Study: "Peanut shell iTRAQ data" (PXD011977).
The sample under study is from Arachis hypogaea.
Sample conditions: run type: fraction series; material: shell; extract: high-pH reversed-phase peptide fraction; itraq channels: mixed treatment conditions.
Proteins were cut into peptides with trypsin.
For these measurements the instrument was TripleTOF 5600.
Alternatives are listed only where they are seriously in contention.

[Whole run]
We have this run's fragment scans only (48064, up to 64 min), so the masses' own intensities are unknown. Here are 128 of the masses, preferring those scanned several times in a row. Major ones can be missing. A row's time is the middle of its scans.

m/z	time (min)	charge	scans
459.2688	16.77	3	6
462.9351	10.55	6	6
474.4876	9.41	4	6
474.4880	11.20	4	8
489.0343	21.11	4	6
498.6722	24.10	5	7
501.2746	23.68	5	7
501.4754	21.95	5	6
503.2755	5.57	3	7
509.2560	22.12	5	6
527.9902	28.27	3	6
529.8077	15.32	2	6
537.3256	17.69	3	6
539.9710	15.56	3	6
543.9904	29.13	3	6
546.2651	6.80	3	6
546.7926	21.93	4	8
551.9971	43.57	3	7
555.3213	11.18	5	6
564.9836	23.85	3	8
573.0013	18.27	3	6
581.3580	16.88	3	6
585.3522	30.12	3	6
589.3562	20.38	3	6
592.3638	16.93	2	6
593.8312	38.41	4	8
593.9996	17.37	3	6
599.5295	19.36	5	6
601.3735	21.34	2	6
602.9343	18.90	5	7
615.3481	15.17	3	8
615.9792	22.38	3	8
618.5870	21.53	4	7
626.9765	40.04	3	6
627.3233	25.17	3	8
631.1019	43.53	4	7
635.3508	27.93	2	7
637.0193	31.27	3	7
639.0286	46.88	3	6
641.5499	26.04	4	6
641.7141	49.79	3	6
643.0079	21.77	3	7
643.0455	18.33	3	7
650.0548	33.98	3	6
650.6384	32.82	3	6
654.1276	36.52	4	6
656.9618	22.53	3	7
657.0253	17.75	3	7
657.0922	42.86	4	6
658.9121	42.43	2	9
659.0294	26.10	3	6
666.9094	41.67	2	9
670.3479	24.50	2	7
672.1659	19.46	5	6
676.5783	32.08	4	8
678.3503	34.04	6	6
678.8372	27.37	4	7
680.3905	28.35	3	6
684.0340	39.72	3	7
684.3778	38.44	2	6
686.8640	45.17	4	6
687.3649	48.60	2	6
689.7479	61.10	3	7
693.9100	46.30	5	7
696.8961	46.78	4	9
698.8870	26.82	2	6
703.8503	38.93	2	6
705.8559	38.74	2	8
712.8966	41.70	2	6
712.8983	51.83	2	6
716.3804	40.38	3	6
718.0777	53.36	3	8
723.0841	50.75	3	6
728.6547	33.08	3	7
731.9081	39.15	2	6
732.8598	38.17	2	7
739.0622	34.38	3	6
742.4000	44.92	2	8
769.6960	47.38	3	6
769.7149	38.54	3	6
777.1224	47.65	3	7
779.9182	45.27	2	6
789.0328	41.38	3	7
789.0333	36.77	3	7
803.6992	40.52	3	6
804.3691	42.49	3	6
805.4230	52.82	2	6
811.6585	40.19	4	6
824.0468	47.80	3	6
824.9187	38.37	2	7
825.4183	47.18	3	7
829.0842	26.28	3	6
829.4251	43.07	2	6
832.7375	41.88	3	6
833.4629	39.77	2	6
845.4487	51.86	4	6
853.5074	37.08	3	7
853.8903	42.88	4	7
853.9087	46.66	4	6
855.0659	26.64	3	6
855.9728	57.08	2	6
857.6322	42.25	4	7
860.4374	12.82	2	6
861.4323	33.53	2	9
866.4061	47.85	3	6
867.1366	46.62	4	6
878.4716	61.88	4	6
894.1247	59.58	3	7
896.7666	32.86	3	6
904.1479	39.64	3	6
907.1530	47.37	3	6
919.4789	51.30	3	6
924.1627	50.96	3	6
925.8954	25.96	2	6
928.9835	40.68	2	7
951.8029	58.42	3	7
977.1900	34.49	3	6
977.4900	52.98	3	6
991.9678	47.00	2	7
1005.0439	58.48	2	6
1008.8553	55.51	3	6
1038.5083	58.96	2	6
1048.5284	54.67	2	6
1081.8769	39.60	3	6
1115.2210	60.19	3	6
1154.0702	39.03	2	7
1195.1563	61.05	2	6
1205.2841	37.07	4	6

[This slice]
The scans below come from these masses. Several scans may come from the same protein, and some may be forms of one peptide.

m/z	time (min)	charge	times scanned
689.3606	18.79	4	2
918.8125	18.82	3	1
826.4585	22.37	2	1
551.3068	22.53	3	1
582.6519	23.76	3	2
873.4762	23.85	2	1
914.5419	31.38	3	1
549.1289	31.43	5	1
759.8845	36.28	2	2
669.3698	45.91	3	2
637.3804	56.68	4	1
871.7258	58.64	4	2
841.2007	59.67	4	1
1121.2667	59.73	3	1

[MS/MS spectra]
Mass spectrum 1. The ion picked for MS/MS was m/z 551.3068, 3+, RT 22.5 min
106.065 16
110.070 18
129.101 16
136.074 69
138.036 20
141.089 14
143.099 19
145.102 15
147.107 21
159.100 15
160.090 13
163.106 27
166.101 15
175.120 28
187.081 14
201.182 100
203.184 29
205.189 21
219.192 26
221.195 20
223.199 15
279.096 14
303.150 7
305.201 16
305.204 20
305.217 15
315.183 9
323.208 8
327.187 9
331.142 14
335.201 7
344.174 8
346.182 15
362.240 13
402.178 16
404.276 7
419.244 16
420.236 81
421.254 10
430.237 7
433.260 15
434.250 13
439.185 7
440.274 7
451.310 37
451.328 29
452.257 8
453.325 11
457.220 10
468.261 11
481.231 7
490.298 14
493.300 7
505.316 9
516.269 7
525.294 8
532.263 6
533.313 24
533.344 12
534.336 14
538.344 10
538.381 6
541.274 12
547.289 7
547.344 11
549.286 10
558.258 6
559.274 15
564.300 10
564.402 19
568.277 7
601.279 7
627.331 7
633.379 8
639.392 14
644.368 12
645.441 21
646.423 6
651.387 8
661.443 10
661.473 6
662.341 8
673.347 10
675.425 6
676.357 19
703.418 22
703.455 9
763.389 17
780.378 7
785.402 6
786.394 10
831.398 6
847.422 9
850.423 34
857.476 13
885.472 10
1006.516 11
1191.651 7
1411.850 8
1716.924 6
Ion assignments:
mz,ion
175.120,y1 +R
490.298,y4 +TTL
676.357,y6 +GE
763.389,y7 +S
850.423,y8 +S
1006.516,y10 +GV
420.236,b1 +[+304.2054]-D
533.313,b2 +I
703.418,b4 +LG
505.316,a2
675.425,a4
Top hit: [+304.2054]-DILGVSSGETTLR
Probability correct: 99%

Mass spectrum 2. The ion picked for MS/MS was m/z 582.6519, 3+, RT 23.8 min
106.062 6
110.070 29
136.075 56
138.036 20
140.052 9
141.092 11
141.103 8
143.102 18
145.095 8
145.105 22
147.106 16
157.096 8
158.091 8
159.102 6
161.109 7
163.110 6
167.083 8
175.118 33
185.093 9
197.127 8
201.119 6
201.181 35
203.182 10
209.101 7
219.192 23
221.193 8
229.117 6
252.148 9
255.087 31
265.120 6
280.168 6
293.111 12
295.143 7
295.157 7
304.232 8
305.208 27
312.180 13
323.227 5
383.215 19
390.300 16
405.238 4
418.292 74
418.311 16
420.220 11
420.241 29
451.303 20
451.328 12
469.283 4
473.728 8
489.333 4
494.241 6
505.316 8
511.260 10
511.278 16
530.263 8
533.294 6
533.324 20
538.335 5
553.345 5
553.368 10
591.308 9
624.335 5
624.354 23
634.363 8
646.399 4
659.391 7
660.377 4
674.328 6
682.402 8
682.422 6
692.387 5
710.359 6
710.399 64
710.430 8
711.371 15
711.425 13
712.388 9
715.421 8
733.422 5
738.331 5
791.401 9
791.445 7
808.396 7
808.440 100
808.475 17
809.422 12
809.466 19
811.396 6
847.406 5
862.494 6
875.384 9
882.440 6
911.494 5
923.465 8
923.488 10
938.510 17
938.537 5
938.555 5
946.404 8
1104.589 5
Ion assignments:
mz,ion
175.118,y1 +R
312.180,y2 +H
383.215,y3 +A
511.278,y4 +Q
624.354,y5 +L
808.440,y7 +PS
923.465,y8 +D
418.292,b1 +[+304.2054]-I
710.399,b3 +YE
938.510,b5 +ID
158.091,y1-NH3
494.241,y4-NH3
692.387,b3-H2O
1104.589,b7-H2O
390.300,a1
553.368,a2
682.402,a3
110.070,imm. H
136.075,imm. Y
Top hit: [+304.2054]-IYEIDPSLQAHR
Probability correct: 99%

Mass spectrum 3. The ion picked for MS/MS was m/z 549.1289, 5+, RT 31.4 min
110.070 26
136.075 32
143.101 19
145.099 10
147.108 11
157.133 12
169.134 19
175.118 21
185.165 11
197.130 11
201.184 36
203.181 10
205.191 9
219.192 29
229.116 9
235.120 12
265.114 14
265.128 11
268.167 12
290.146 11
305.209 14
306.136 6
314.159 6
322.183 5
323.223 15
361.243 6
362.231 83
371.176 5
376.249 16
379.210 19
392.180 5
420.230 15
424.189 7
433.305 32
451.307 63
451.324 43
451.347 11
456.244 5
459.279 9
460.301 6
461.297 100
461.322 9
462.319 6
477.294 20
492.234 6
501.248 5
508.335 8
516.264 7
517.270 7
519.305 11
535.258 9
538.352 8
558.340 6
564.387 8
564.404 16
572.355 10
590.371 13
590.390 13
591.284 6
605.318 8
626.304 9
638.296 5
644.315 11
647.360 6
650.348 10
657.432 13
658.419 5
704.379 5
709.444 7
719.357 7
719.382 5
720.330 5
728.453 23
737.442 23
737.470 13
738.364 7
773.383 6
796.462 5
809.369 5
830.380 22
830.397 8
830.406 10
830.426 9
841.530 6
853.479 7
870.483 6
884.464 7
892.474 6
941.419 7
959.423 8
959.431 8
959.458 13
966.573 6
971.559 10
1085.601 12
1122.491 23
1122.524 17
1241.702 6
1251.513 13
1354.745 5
Ion assignments:
mz,ion
451.324,y1 +K[+304.2054]
564.404,y2 +L
376.249,b1 +[+304.2054]-A
477.294,b2 +T
590.390,b3 +I
737.442,b4 +F
971.559,b6 +PH
1085.601,b7 +N
1241.702,b9 +VG
870.483,b14(2+)
433.305,y1-H2O
459.279,b2-H2O
110.070,imm. H
Top hit: [+304.2054]-ATIFPHNVGLGATRDPLLLK[+304.2054]
Probability correct: 90%
Apparently also in the isolation window: [+304.2054]-GVPVALVEYEGEQHGFR (4+), giving y1 175.118, y3 379.210, y4 516.264, y8 959.431, y9 1122.491

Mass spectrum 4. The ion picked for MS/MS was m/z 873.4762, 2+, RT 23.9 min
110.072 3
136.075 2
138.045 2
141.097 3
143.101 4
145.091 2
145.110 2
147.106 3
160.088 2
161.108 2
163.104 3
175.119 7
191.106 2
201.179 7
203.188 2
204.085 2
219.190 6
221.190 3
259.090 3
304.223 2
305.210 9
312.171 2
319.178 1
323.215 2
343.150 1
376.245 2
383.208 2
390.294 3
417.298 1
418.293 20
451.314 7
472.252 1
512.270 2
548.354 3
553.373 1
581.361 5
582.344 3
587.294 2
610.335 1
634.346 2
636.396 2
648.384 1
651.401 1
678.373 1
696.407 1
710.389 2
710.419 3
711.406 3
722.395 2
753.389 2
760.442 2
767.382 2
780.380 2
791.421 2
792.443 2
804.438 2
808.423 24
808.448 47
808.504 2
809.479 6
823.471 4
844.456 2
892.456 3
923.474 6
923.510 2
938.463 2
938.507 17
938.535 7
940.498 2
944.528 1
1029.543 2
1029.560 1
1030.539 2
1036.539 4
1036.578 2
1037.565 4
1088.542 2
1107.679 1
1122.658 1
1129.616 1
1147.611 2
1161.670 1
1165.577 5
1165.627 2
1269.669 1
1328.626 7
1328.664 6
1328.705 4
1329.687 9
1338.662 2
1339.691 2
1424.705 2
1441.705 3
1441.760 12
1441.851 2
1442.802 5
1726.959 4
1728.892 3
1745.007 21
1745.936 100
Same neutral mass as scan 2, at another charge and at about the same time. Shared peaks include scan 2's b1, b3, b5, y1, y2, y3, y7 and y8.
Ion assignments:
mz,ion
175.119,y1 +R
312.171,y2 +H
383.208,y3 +A
808.448,y7
923.474,y8 +D
1036.539,y9 +I
1165.577,y10 +E
1328.664,y11 +Y
418.293,b1 +[+304.2054]-I
581.361,b2 +Y
710.389,b3 +E
823.471,b4 +I
938.507,b5 +D
791.421,y7-NH3
390.294,a1
553.373,a2
1745.936,precursor
110.072,imm. H
136.075,imm. Y
305.210,cleaved tag
Top hit: [+304.2054]-IYEIDPSLQAHR
Probability correct: 99%

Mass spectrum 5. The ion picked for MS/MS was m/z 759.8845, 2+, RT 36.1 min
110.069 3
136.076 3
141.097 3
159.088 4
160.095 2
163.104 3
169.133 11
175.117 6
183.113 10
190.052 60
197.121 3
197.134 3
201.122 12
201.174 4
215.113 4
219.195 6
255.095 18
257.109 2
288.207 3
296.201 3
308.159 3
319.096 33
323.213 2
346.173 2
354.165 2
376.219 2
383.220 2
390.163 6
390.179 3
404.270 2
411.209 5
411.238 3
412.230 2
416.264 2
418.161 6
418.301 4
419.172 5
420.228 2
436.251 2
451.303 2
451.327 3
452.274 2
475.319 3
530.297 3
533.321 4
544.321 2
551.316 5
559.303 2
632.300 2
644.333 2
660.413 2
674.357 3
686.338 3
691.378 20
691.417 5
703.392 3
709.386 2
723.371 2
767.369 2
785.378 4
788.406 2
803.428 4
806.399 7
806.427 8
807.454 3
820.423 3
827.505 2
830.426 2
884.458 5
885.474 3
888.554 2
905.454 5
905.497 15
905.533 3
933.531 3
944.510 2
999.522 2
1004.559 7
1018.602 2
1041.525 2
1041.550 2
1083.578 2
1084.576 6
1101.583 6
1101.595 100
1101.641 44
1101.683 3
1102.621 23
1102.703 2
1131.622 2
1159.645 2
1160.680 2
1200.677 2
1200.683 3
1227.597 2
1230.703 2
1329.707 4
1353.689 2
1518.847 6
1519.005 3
Ion assignments:
mz,ion
175.117,y1 +R
288.207,y2 +L
416.264,y3 +Q
544.321,y4 +Q
691.378,y5 +F
806.427,y6 +D
905.497,y7 +V
1004.559,y8 +V
1101.595,y9 +P
551.316,y9(2+)
1200.677,y10 +V
1329.707,y11 +E
190.052,b1 +[+42.0106]-M[+15.9949]
319.096,b2 +E
418.161,b3 +V
674.357,y5-NH3
788.406,y6-H2O
1083.578,y9-H2O
1084.576,y9-NH3
354.165,b3-CH4SO
390.163,a3
Top hit: [+42.0106]-M[+15.9949]EVPVVDFQQLR
Probability correct: 99%

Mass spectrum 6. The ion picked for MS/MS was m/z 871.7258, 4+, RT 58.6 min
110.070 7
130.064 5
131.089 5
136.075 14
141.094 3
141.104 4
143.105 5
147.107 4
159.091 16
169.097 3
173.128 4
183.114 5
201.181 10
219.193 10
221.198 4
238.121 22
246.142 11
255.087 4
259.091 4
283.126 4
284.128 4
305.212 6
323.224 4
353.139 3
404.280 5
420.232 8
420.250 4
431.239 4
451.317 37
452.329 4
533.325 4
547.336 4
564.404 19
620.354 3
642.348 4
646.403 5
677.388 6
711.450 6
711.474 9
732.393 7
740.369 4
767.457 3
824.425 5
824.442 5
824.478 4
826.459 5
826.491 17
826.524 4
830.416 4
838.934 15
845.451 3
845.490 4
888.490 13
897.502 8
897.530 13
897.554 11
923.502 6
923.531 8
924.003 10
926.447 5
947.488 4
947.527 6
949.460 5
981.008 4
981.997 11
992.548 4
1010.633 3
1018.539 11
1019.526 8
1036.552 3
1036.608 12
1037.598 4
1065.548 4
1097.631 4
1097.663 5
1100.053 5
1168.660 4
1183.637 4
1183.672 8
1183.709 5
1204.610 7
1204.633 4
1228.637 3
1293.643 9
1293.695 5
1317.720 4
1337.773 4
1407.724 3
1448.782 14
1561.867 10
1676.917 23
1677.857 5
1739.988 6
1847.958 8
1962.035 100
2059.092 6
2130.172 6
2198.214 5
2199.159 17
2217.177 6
Ion assignments:
mz,ion
451.317,y1 +K[+304.2054]
564.404,y2 +I
711.474,y3 +F
826.491,y4 +D
897.530,y5 +A
1010.633,y6 +L
1097.663,y7 +S
420.232,b1 +[+304.2054]-D
533.325,b2 +L
620.354,b3 +S
677.388,b4 +G
824.442,b5 +F
923.502,b6 +V
1036.608,b7 +L
1183.672,b8 +F
1448.782,b10 +HQ
1561.867,b11 +L
1676.917,b12 +D
888.490,b13(2+) +V
924.003,b14(2+) +A
1962.035,b15 +D
2059.092,b16 +P
1065.548,b17(2+) +A
2217.177,b18 +S
1337.773,y10-NH3
2199.159,b18-H2O
1100.053,b18-H2O(2+)
1228.637,b21-H2O(2+)
141.104,int(PA-CO)
169.097,int(PA)
110.070,imm. H
305.212,cleaved tag
Top hit: [+304.2054]-DLSGFVLFHQLDVADPASVASLADFIK[+304.2054]
Probability correct: 99%

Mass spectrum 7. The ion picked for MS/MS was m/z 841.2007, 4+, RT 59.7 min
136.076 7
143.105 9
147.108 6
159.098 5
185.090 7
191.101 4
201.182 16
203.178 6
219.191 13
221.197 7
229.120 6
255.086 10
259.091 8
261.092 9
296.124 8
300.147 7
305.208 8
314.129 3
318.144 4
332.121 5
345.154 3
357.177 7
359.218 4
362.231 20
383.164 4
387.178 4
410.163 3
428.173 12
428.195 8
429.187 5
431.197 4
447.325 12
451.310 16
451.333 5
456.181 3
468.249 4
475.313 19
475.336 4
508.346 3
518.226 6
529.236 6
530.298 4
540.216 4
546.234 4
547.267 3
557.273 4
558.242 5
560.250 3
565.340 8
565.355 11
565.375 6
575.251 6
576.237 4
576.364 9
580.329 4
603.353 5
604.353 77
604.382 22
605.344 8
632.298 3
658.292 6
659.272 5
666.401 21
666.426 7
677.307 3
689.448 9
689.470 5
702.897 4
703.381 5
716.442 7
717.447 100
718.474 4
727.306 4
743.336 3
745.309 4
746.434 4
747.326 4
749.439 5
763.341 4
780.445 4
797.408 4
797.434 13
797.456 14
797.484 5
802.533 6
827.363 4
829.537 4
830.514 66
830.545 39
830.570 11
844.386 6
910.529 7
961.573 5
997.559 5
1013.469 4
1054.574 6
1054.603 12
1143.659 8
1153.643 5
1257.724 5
Ion assignments:
mz,ion
451.310,y1 +K[+304.2054]
565.355,y2 +N
666.401,y3 +T
797.456,y4 +M
910.529,y5 +I
997.559,y6 +S
1054.574,y7 +G
1153.643,y8 +V
362.231,b1 +[+304.2054]-G
475.313,b2 +L
604.353,b3 +E
717.447,b4 +L
830.514,b5 +I
1143.659,b8 +PSE
447.325,a2
576.364,a3
185.090,int(PS)
314.129,int(PSE)
318.144,int(SVM)
428.173,int(PSEN)
305.208,cleaved tag
Top hit: [+304.2054]-GLELIPSENFTSVSVMEAVGSIMTNK[+304.2054]
Probability correct: 99%

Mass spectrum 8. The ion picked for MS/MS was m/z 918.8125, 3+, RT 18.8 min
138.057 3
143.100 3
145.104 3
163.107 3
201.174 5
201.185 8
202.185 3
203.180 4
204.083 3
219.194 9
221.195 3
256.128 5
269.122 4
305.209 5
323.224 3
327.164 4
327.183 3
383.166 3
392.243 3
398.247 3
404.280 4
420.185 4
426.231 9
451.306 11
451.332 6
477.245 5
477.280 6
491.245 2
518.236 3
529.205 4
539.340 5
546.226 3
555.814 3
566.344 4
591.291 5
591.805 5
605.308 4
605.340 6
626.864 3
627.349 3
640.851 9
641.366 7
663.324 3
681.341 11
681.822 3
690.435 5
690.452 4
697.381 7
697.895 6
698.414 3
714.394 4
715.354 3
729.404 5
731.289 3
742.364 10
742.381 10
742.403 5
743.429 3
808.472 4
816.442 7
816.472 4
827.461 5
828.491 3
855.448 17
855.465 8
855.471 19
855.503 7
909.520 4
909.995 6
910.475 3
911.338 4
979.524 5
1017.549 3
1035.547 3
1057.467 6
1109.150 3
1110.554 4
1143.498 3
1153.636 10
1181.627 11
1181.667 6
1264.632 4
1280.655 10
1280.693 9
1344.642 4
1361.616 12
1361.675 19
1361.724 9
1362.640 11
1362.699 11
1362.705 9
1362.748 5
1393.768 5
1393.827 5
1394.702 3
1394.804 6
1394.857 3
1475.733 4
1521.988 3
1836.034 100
Ion assignments:
mz,ion
566.344,y2 +DK[+304.2054]
729.404,y3 +Y
816.442,y4 +S
1264.632,y8
1361.675,y9 +P
681.341,y9(2+)
605.308,b3 +[+304.2054]-GDQ
742.381,b4 +H
855.465,b5 +L
1181.627,b9
1280.693,b10 +V
640.851,b10(2+)
1393.768,b11 +I
697.381,b11(2+)
1344.642,y9-NH3
1035.547,b7-H2O
1153.636,a9
Top hit: [+304.2054]-GDQHLPTGAVIPGNNYSYDK[+304.2054]
Probability correct: 99%

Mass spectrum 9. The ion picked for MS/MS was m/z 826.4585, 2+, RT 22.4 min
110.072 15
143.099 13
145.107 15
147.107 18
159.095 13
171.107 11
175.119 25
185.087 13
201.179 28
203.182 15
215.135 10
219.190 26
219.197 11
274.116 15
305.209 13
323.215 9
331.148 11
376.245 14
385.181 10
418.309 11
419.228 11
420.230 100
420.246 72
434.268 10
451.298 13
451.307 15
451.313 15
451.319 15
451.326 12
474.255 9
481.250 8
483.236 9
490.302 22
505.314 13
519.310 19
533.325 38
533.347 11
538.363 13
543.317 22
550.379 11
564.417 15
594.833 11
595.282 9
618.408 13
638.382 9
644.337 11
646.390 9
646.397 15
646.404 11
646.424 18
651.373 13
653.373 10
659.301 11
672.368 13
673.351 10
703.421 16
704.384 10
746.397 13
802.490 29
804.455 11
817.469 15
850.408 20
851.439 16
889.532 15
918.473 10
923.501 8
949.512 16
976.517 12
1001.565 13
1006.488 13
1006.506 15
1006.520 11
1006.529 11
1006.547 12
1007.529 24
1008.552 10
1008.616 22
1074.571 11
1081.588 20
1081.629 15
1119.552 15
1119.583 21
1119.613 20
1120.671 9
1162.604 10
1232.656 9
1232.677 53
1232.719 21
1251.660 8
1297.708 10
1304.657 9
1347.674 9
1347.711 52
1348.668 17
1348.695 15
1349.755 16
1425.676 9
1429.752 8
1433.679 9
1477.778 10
The same neutral mass as scan 1, in a different charge state and at about the same time. The peaks in common include scan 1's b1, b2, b4, y1, y4 and y10.
Ion assignments:
mz,ion
175.119,y1 +R
490.302,y4 +TTL
949.512,y9
1006.520,y10 +G
1119.613,y11 +L
1232.677,y12 +I
420.246,b1 +[+304.2054]-D
533.325,b2 +I
646.404,b3 +L
703.421,b4 +G
802.490,b5 +V
889.532,b6 +S
1162.604,b9 +SGE
1477.778,b12 +TTL
618.408,a3
817.469,precursor-H2O(2+)
Top hit: [+304.2054]-DILGVSSGETTLR
Probability correct: 99%

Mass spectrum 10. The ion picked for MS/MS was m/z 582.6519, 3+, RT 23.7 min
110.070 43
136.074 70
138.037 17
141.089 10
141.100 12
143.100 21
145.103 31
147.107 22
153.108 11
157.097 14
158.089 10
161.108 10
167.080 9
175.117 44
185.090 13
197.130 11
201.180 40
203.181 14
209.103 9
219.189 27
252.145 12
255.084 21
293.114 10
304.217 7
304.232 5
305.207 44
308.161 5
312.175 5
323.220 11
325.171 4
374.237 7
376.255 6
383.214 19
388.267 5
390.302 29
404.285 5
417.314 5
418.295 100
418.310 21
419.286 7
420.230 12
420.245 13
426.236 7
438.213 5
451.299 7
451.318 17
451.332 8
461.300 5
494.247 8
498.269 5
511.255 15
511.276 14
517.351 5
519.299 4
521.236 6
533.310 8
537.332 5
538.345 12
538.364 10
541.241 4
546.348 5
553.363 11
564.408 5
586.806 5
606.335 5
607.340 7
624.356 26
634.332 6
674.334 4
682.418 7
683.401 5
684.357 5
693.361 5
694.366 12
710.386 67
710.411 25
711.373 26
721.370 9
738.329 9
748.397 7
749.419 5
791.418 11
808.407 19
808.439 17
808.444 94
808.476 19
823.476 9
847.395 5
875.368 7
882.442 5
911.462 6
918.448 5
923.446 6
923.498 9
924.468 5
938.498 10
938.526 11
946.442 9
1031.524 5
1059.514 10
The same precursor as scan 2 and at about the same time. Shared peaks include that scan's b3, b5, y1, y2, y3, y4, y5 and y7.
Ion assignments:
mz,ion
175.117,y1 +R
312.175,y2 +H
383.214,y3 +A
511.276,y4 +Q
624.356,y5 +L
808.444,y7 +PS
418.295,b1 +[+304.2054]-I
710.411,b3 +YE
823.476,b4 +I
938.526,b5 +D
158.089,y1-NH3
494.247,y4-NH3
607.340,y5-NH3
694.366,y6-NH3
791.418,y7-NH3
390.302,a1
553.363,a2
682.418,a3
426.236,int(PSLQ)
634.332,int(PSLQAH)
110.070,imm. H
136.074,imm. Y
Top hit: [+304.2054]-IYEIDPSLQAHR
Probability correct: 99%

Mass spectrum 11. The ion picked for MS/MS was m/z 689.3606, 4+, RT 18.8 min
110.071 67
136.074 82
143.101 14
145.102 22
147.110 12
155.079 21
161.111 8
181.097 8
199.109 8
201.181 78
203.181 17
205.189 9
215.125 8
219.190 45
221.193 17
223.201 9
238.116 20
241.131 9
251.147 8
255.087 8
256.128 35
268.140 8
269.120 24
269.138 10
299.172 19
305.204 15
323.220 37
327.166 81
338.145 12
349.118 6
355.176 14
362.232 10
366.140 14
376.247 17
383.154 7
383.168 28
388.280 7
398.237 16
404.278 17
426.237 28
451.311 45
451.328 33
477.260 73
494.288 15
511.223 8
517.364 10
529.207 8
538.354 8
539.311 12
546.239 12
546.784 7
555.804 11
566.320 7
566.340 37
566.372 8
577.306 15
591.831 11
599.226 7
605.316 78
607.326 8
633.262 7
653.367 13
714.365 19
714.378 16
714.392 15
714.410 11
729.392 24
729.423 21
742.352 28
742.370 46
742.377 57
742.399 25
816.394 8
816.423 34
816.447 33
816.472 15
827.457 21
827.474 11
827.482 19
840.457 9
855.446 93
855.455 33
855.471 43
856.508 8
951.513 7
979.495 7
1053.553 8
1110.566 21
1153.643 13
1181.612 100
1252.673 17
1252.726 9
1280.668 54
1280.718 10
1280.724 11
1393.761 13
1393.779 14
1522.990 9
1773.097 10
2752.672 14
The same neutral mass as scan 8, at another charge and at about the same time. Recurring here: that scan's b3, b4, b5, b9, b10, b11, y2 and y4.
Ion assignments:
mz,ion
451.311,y1 +K[+304.2054]
566.340,y2 +D
729.423,y3 +Y
816.447,y4 +S
979.495,y5 +Y
362.232,b1 +[+304.2054]-G
477.260,b2 +D
605.316,b3 +Q
742.377,b4 +H
855.455,b5 +L
1053.553,b7 +PT
1110.566,b8 +G
555.804,b8(2+)
1181.612,b9 +A
1280.668,b10 +V
1393.779,b11 +I
546.784,b8-H2O(2+)
714.378,a4
827.457,a5
238.116,int(PTG-H2O)
256.128,int(PTG)
269.120,int(PGN)
327.166,int(PTGA)
539.311,int(PTGAVI)
633.262,int(PGNNYS)
110.071,imm. H
136.074,imm. Y
Top hit: [+304.2054]-GDQHLPTGAVIPGNNYSYDK[+304.2054]
Probability correct: 99%

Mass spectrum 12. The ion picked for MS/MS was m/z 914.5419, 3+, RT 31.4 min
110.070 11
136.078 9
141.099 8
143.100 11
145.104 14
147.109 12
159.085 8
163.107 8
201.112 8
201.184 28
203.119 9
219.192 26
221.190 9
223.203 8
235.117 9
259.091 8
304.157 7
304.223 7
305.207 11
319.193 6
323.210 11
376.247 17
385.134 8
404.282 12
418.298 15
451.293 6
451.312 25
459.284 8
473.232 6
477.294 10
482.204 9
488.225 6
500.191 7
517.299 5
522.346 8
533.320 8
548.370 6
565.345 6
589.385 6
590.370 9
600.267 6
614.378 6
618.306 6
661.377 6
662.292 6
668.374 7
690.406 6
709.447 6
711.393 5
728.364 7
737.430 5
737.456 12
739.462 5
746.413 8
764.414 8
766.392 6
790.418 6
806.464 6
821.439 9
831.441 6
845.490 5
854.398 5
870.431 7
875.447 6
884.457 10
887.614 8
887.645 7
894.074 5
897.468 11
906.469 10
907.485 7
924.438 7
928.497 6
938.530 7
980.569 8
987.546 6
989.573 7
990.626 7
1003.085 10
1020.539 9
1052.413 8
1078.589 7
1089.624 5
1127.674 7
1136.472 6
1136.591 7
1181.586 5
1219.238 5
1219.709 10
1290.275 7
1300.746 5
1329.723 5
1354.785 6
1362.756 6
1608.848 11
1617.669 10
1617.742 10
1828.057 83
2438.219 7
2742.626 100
Same neutral mass as scan 3, in a different charge state and at about the same time. Shared peaks include scan 3's b1, b2, b4 and y1.
Ion assignments:
mz,ion
451.312,y1 +K[+304.2054]
887.614,y5
1003.085,y16(2+)
376.247,b1 +[+304.2054]-A
477.294,b2 +T
590.370,b3 +I
737.456,b4 +F
1354.785,b10
1089.624,b18(2+)
459.284,b2-H2O
709.447,a4
110.070,imm. H
Top hit: [+304.2054]-ATIFPHNVGLGATRDPLLLK[+304.2054]
Probability correct: 90%

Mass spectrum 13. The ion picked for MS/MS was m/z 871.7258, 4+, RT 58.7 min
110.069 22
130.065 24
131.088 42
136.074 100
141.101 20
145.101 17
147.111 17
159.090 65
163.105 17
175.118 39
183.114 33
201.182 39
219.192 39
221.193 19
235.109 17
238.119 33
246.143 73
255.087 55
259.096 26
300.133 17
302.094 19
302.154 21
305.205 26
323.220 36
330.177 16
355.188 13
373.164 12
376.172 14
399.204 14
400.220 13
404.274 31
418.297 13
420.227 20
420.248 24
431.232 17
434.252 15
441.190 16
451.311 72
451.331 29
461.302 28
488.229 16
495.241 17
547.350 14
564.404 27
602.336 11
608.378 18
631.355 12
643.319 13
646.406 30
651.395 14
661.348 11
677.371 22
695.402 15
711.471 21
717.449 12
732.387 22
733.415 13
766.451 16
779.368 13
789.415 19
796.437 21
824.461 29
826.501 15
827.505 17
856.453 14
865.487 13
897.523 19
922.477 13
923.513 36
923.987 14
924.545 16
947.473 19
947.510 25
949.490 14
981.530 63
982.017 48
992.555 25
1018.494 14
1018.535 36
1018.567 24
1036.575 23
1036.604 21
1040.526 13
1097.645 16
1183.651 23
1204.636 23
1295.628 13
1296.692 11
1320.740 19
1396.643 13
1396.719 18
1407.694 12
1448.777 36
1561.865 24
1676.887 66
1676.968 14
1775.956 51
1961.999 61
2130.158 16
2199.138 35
The same precursor as scan 6 and at about the same time. Recurring here: scan 6's b14(2+), b15, y1, y2, y3, y4, y5 and y7.
Ion assignments:
mz,ion
451.311,y1 +K[+304.2054]
564.404,y2 +I
711.471,y3 +F
826.501,y4 +D
897.523,y5 +A
1097.645,y7 +SL
1018.567,y17(2+)
677.371,b4
824.461,b5 +F
923.513,b6 +V
1036.604,b7 +L
1183.651,b8 +F
1320.740,b9 +H
1448.777,b10 +Q
1561.865,b11 +L
1676.887,b12 +D
1775.956,b13 +V
923.987,b14(2+) +A
1961.999,b15 +D
981.530,b15(2+)
2130.158,b17 +PA
602.336,b3-H2O
2199.138,b18-H2O
110.069,imm. H
Top hit: [+304.2054]-DLSGFVLFHQLDVADPASVASLADFIK[+304.2054]
Probability correct: 99%

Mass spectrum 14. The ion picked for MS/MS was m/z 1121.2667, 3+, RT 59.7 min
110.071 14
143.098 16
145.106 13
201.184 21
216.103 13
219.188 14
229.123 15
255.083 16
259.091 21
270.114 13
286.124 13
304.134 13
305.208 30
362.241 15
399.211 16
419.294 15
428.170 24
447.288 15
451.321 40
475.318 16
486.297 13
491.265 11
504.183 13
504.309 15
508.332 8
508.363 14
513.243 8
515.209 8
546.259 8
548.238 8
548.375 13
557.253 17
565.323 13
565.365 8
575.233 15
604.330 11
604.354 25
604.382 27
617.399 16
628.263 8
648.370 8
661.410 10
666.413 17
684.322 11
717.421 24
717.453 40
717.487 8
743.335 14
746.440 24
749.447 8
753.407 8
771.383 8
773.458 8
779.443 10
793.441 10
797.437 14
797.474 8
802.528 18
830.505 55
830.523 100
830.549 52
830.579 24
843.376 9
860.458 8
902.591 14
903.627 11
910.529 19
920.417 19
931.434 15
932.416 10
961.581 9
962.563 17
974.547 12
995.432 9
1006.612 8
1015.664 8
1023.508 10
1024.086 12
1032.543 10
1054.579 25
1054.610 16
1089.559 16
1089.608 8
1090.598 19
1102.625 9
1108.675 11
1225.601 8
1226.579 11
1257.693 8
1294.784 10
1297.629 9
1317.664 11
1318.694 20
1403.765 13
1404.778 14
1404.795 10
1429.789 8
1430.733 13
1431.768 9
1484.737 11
The same neutral mass as scan 7, at another charge and at about the same time. The peaks in common include scan 7's b3, b4, b5, y1, y2, y3, y5 and y7.
Ion assignments:
mz,ion
451.321,y1 +K[+304.2054]
565.365,y2 +N
666.413,y3 +T
797.437,y4 +M
910.529,y5 +I
1054.579,y7 +GS
362.241,b1 +[+304.2054]-G
475.318,b2 +L
604.354,b3 +E
717.453,b4 +L
830.523,b5 +I
1257.693,b9
1404.778,b10 +F
779.443,y4-H2O
604.330,y9-NH3(2+)
802.528,a5
Top hit: [+304.2054]-GLELIPSENFTSVSVMEAVGSIMTNK[+304.2054]
Probability correct: 99%

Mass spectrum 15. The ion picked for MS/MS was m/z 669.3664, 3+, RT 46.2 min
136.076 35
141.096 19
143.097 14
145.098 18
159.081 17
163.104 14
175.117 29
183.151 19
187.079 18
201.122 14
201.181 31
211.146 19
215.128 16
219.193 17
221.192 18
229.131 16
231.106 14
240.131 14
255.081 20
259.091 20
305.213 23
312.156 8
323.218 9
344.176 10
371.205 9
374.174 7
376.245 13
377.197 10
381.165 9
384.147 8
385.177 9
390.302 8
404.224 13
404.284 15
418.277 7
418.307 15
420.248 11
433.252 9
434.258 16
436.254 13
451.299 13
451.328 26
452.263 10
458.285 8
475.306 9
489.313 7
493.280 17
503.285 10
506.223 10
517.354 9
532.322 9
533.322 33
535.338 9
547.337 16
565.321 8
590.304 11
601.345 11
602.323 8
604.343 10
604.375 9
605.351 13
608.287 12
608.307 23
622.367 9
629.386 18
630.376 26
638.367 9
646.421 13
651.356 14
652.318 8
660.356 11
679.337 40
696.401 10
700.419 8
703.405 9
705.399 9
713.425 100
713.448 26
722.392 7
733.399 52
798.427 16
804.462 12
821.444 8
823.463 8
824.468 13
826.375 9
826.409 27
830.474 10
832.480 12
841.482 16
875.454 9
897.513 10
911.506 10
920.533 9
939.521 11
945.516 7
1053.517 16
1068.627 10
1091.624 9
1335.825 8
Ion assignments:
mz,ion
175.117,y1 +R
404.224,y4 +SAA
503.285,y5 +V
713.425,y7 +PL
841.482,y8 +Q
1068.627,y10 +NL
700.419,y13(2+) +AFL
436.254,b1 +[+304.2054]-M
493.280,b2 +G
229.131,y2-NH3
696.401,y7-NH3
823.463,y8-H2O
824.468,y8-NH3
660.356,b4-H2O
305.213,cleaved tag
Top hit: [+304.2054]-MGNAFLNLQPLVSAAR
Probability correct: 90%

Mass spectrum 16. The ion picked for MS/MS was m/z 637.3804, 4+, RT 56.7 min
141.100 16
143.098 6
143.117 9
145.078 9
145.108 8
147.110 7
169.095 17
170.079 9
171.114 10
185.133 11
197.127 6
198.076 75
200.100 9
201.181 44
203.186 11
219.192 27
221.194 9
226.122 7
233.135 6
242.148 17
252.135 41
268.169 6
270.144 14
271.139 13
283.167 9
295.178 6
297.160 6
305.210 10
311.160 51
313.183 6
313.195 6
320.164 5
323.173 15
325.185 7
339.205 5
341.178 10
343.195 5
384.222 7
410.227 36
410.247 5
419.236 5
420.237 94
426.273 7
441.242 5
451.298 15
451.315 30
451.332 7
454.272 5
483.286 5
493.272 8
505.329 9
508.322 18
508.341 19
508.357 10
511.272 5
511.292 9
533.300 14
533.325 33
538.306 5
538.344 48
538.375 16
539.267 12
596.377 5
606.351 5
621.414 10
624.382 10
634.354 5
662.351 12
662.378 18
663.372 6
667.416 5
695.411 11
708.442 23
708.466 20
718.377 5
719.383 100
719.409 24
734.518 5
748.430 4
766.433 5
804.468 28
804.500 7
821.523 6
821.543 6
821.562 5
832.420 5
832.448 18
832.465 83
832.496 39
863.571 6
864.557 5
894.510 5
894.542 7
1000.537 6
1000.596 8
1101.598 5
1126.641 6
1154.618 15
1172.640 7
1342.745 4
Ion assignments:
mz,ion
451.315,y1 +K[+304.2054]
538.344,y2 +S
708.466,y4 +AV
821.543,y5 +I
420.237,b1 +[+304.2054]-D
533.325,b2 +I
662.351,b3 +E
719.383,b4 +G
832.465,b5 +L
1000.537,b7 +PA
1101.598,b8 +T
1172.640,b9 +A
1342.745,b11 +LG
804.500,y5-NH3
1154.618,b9-H2O
505.329,a2
804.468,a5
242.148,int(ALG)
252.135,int(PAT-H2O)
270.144,int(PAT)
271.139,int(AAQ)
313.183,int(AQI)
341.178,int(PATA)
343.195,int(TALG)
384.222,int(LAAQ)
305.210,cleaved tag
Top hit: [+304.2054]-DIEGLPATALGLAAQIAVSK[+304.2054]
Probability correct: 99%

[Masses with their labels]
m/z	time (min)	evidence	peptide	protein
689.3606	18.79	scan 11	[+304.2054]-GDQHLPTGAVIPGNNYSYDK[+304.2054]	1,4-alpha-glucan-branching enzyme 1, chloroplastic/amyloplastic (A0A445CQC8)
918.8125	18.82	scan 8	[+304.2054]-GDQHLPTGAVIPGNNYSYDK[+304.2054]	1,4-alpha-glucan-branching enzyme 1, chloroplastic/amyloplastic (A0A445CQC8)
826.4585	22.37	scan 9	[+304.2054]-DILGVSSGETTLR	C2 domain-containing protein (A0A444ZDA9)
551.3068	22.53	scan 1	[+304.2054]-DILGVSSGETTLR	C2 domain-containing protein (A0A444ZDA9)
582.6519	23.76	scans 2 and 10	[+304.2054]-IYEIDPSLQAHR	1,4-alpha-glucan-branching enzyme 1, chloroplastic/amyloplastic (A0A445CQC8)
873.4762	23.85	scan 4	[+304.2054]-IYEIDPSLQAHR	1,4-alpha-glucan-branching enzyme 1, chloroplastic/amyloplastic (A0A445CQC8)
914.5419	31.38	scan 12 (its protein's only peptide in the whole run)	[+304.2054]-ATIFPHNVGLGATRDPLLLK[+304.2054]	beta-glucosidase (A0A444YE88) (rests on one peptide)
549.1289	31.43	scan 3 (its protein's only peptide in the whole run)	[+304.2054]-ATIFPHNVGLGATRDPLLLK[+304.2054]	beta-glucosidase (A0A444YE88) (rests on one peptide)
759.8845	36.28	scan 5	[+42.0106]-M[+15.9949]EVPVVDFQQLR	2-oxoglutarate-dependent dioxygenase DAO (A0A445AIN4)
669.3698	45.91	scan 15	[+304.2054]-MGNAFLNLQPLVSAAR	C2 domain-containing protein (A0A444ZDA9)
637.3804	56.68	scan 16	[+304.2054]-DIEGLPATALGLAAQIAVSK[+304.2054]	Serine hydroxymethyltransferase (A0A444WW04)
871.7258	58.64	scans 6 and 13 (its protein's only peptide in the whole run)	[+304.2054]-DLSGFVLFHQLDVADPASVASLADFIK[+304.2054]	(+)-neomenthol dehydrogenase (A0A445EH43) (rests on one peptide)
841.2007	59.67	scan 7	[+304.2054]-GLELIPSENFTSVSVMEAVGSIMTNK[+304.2054]	Serine hydroxymethyltransferase (A0A444WW04)
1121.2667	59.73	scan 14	[+304.2054]-GLELIPSENFTSVSVMEAVGSIMTNK[+304.2054]	Serine hydroxymethyltransferase (A0A444WW04)

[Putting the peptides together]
- Scans 1, 9 and 15: 2 peptides of C2 domain-containing protein (Ahy_B04g069689, A0A444ZDA9). These scans cover residues 83-98 and 101-113 of its 166 residues.
- Scans 2, 4, 8, 10 and 11: 2 peptides of 1,4-alpha-glucan-branching enzyme 1, chloroplastic/amyloplastic (Ahy_A06g028110, A0A445CQC8). These scans cover residues 169-180 and 691-710 of its 896 residues.
- Scans 7, 14 and 16: 2 peptides of Serine hydroxymethyltransferase (Ahy_Scaffold1g107467, A0A444WW04). These scans cover residues 70-95 and 722-741 of its 1232 residues.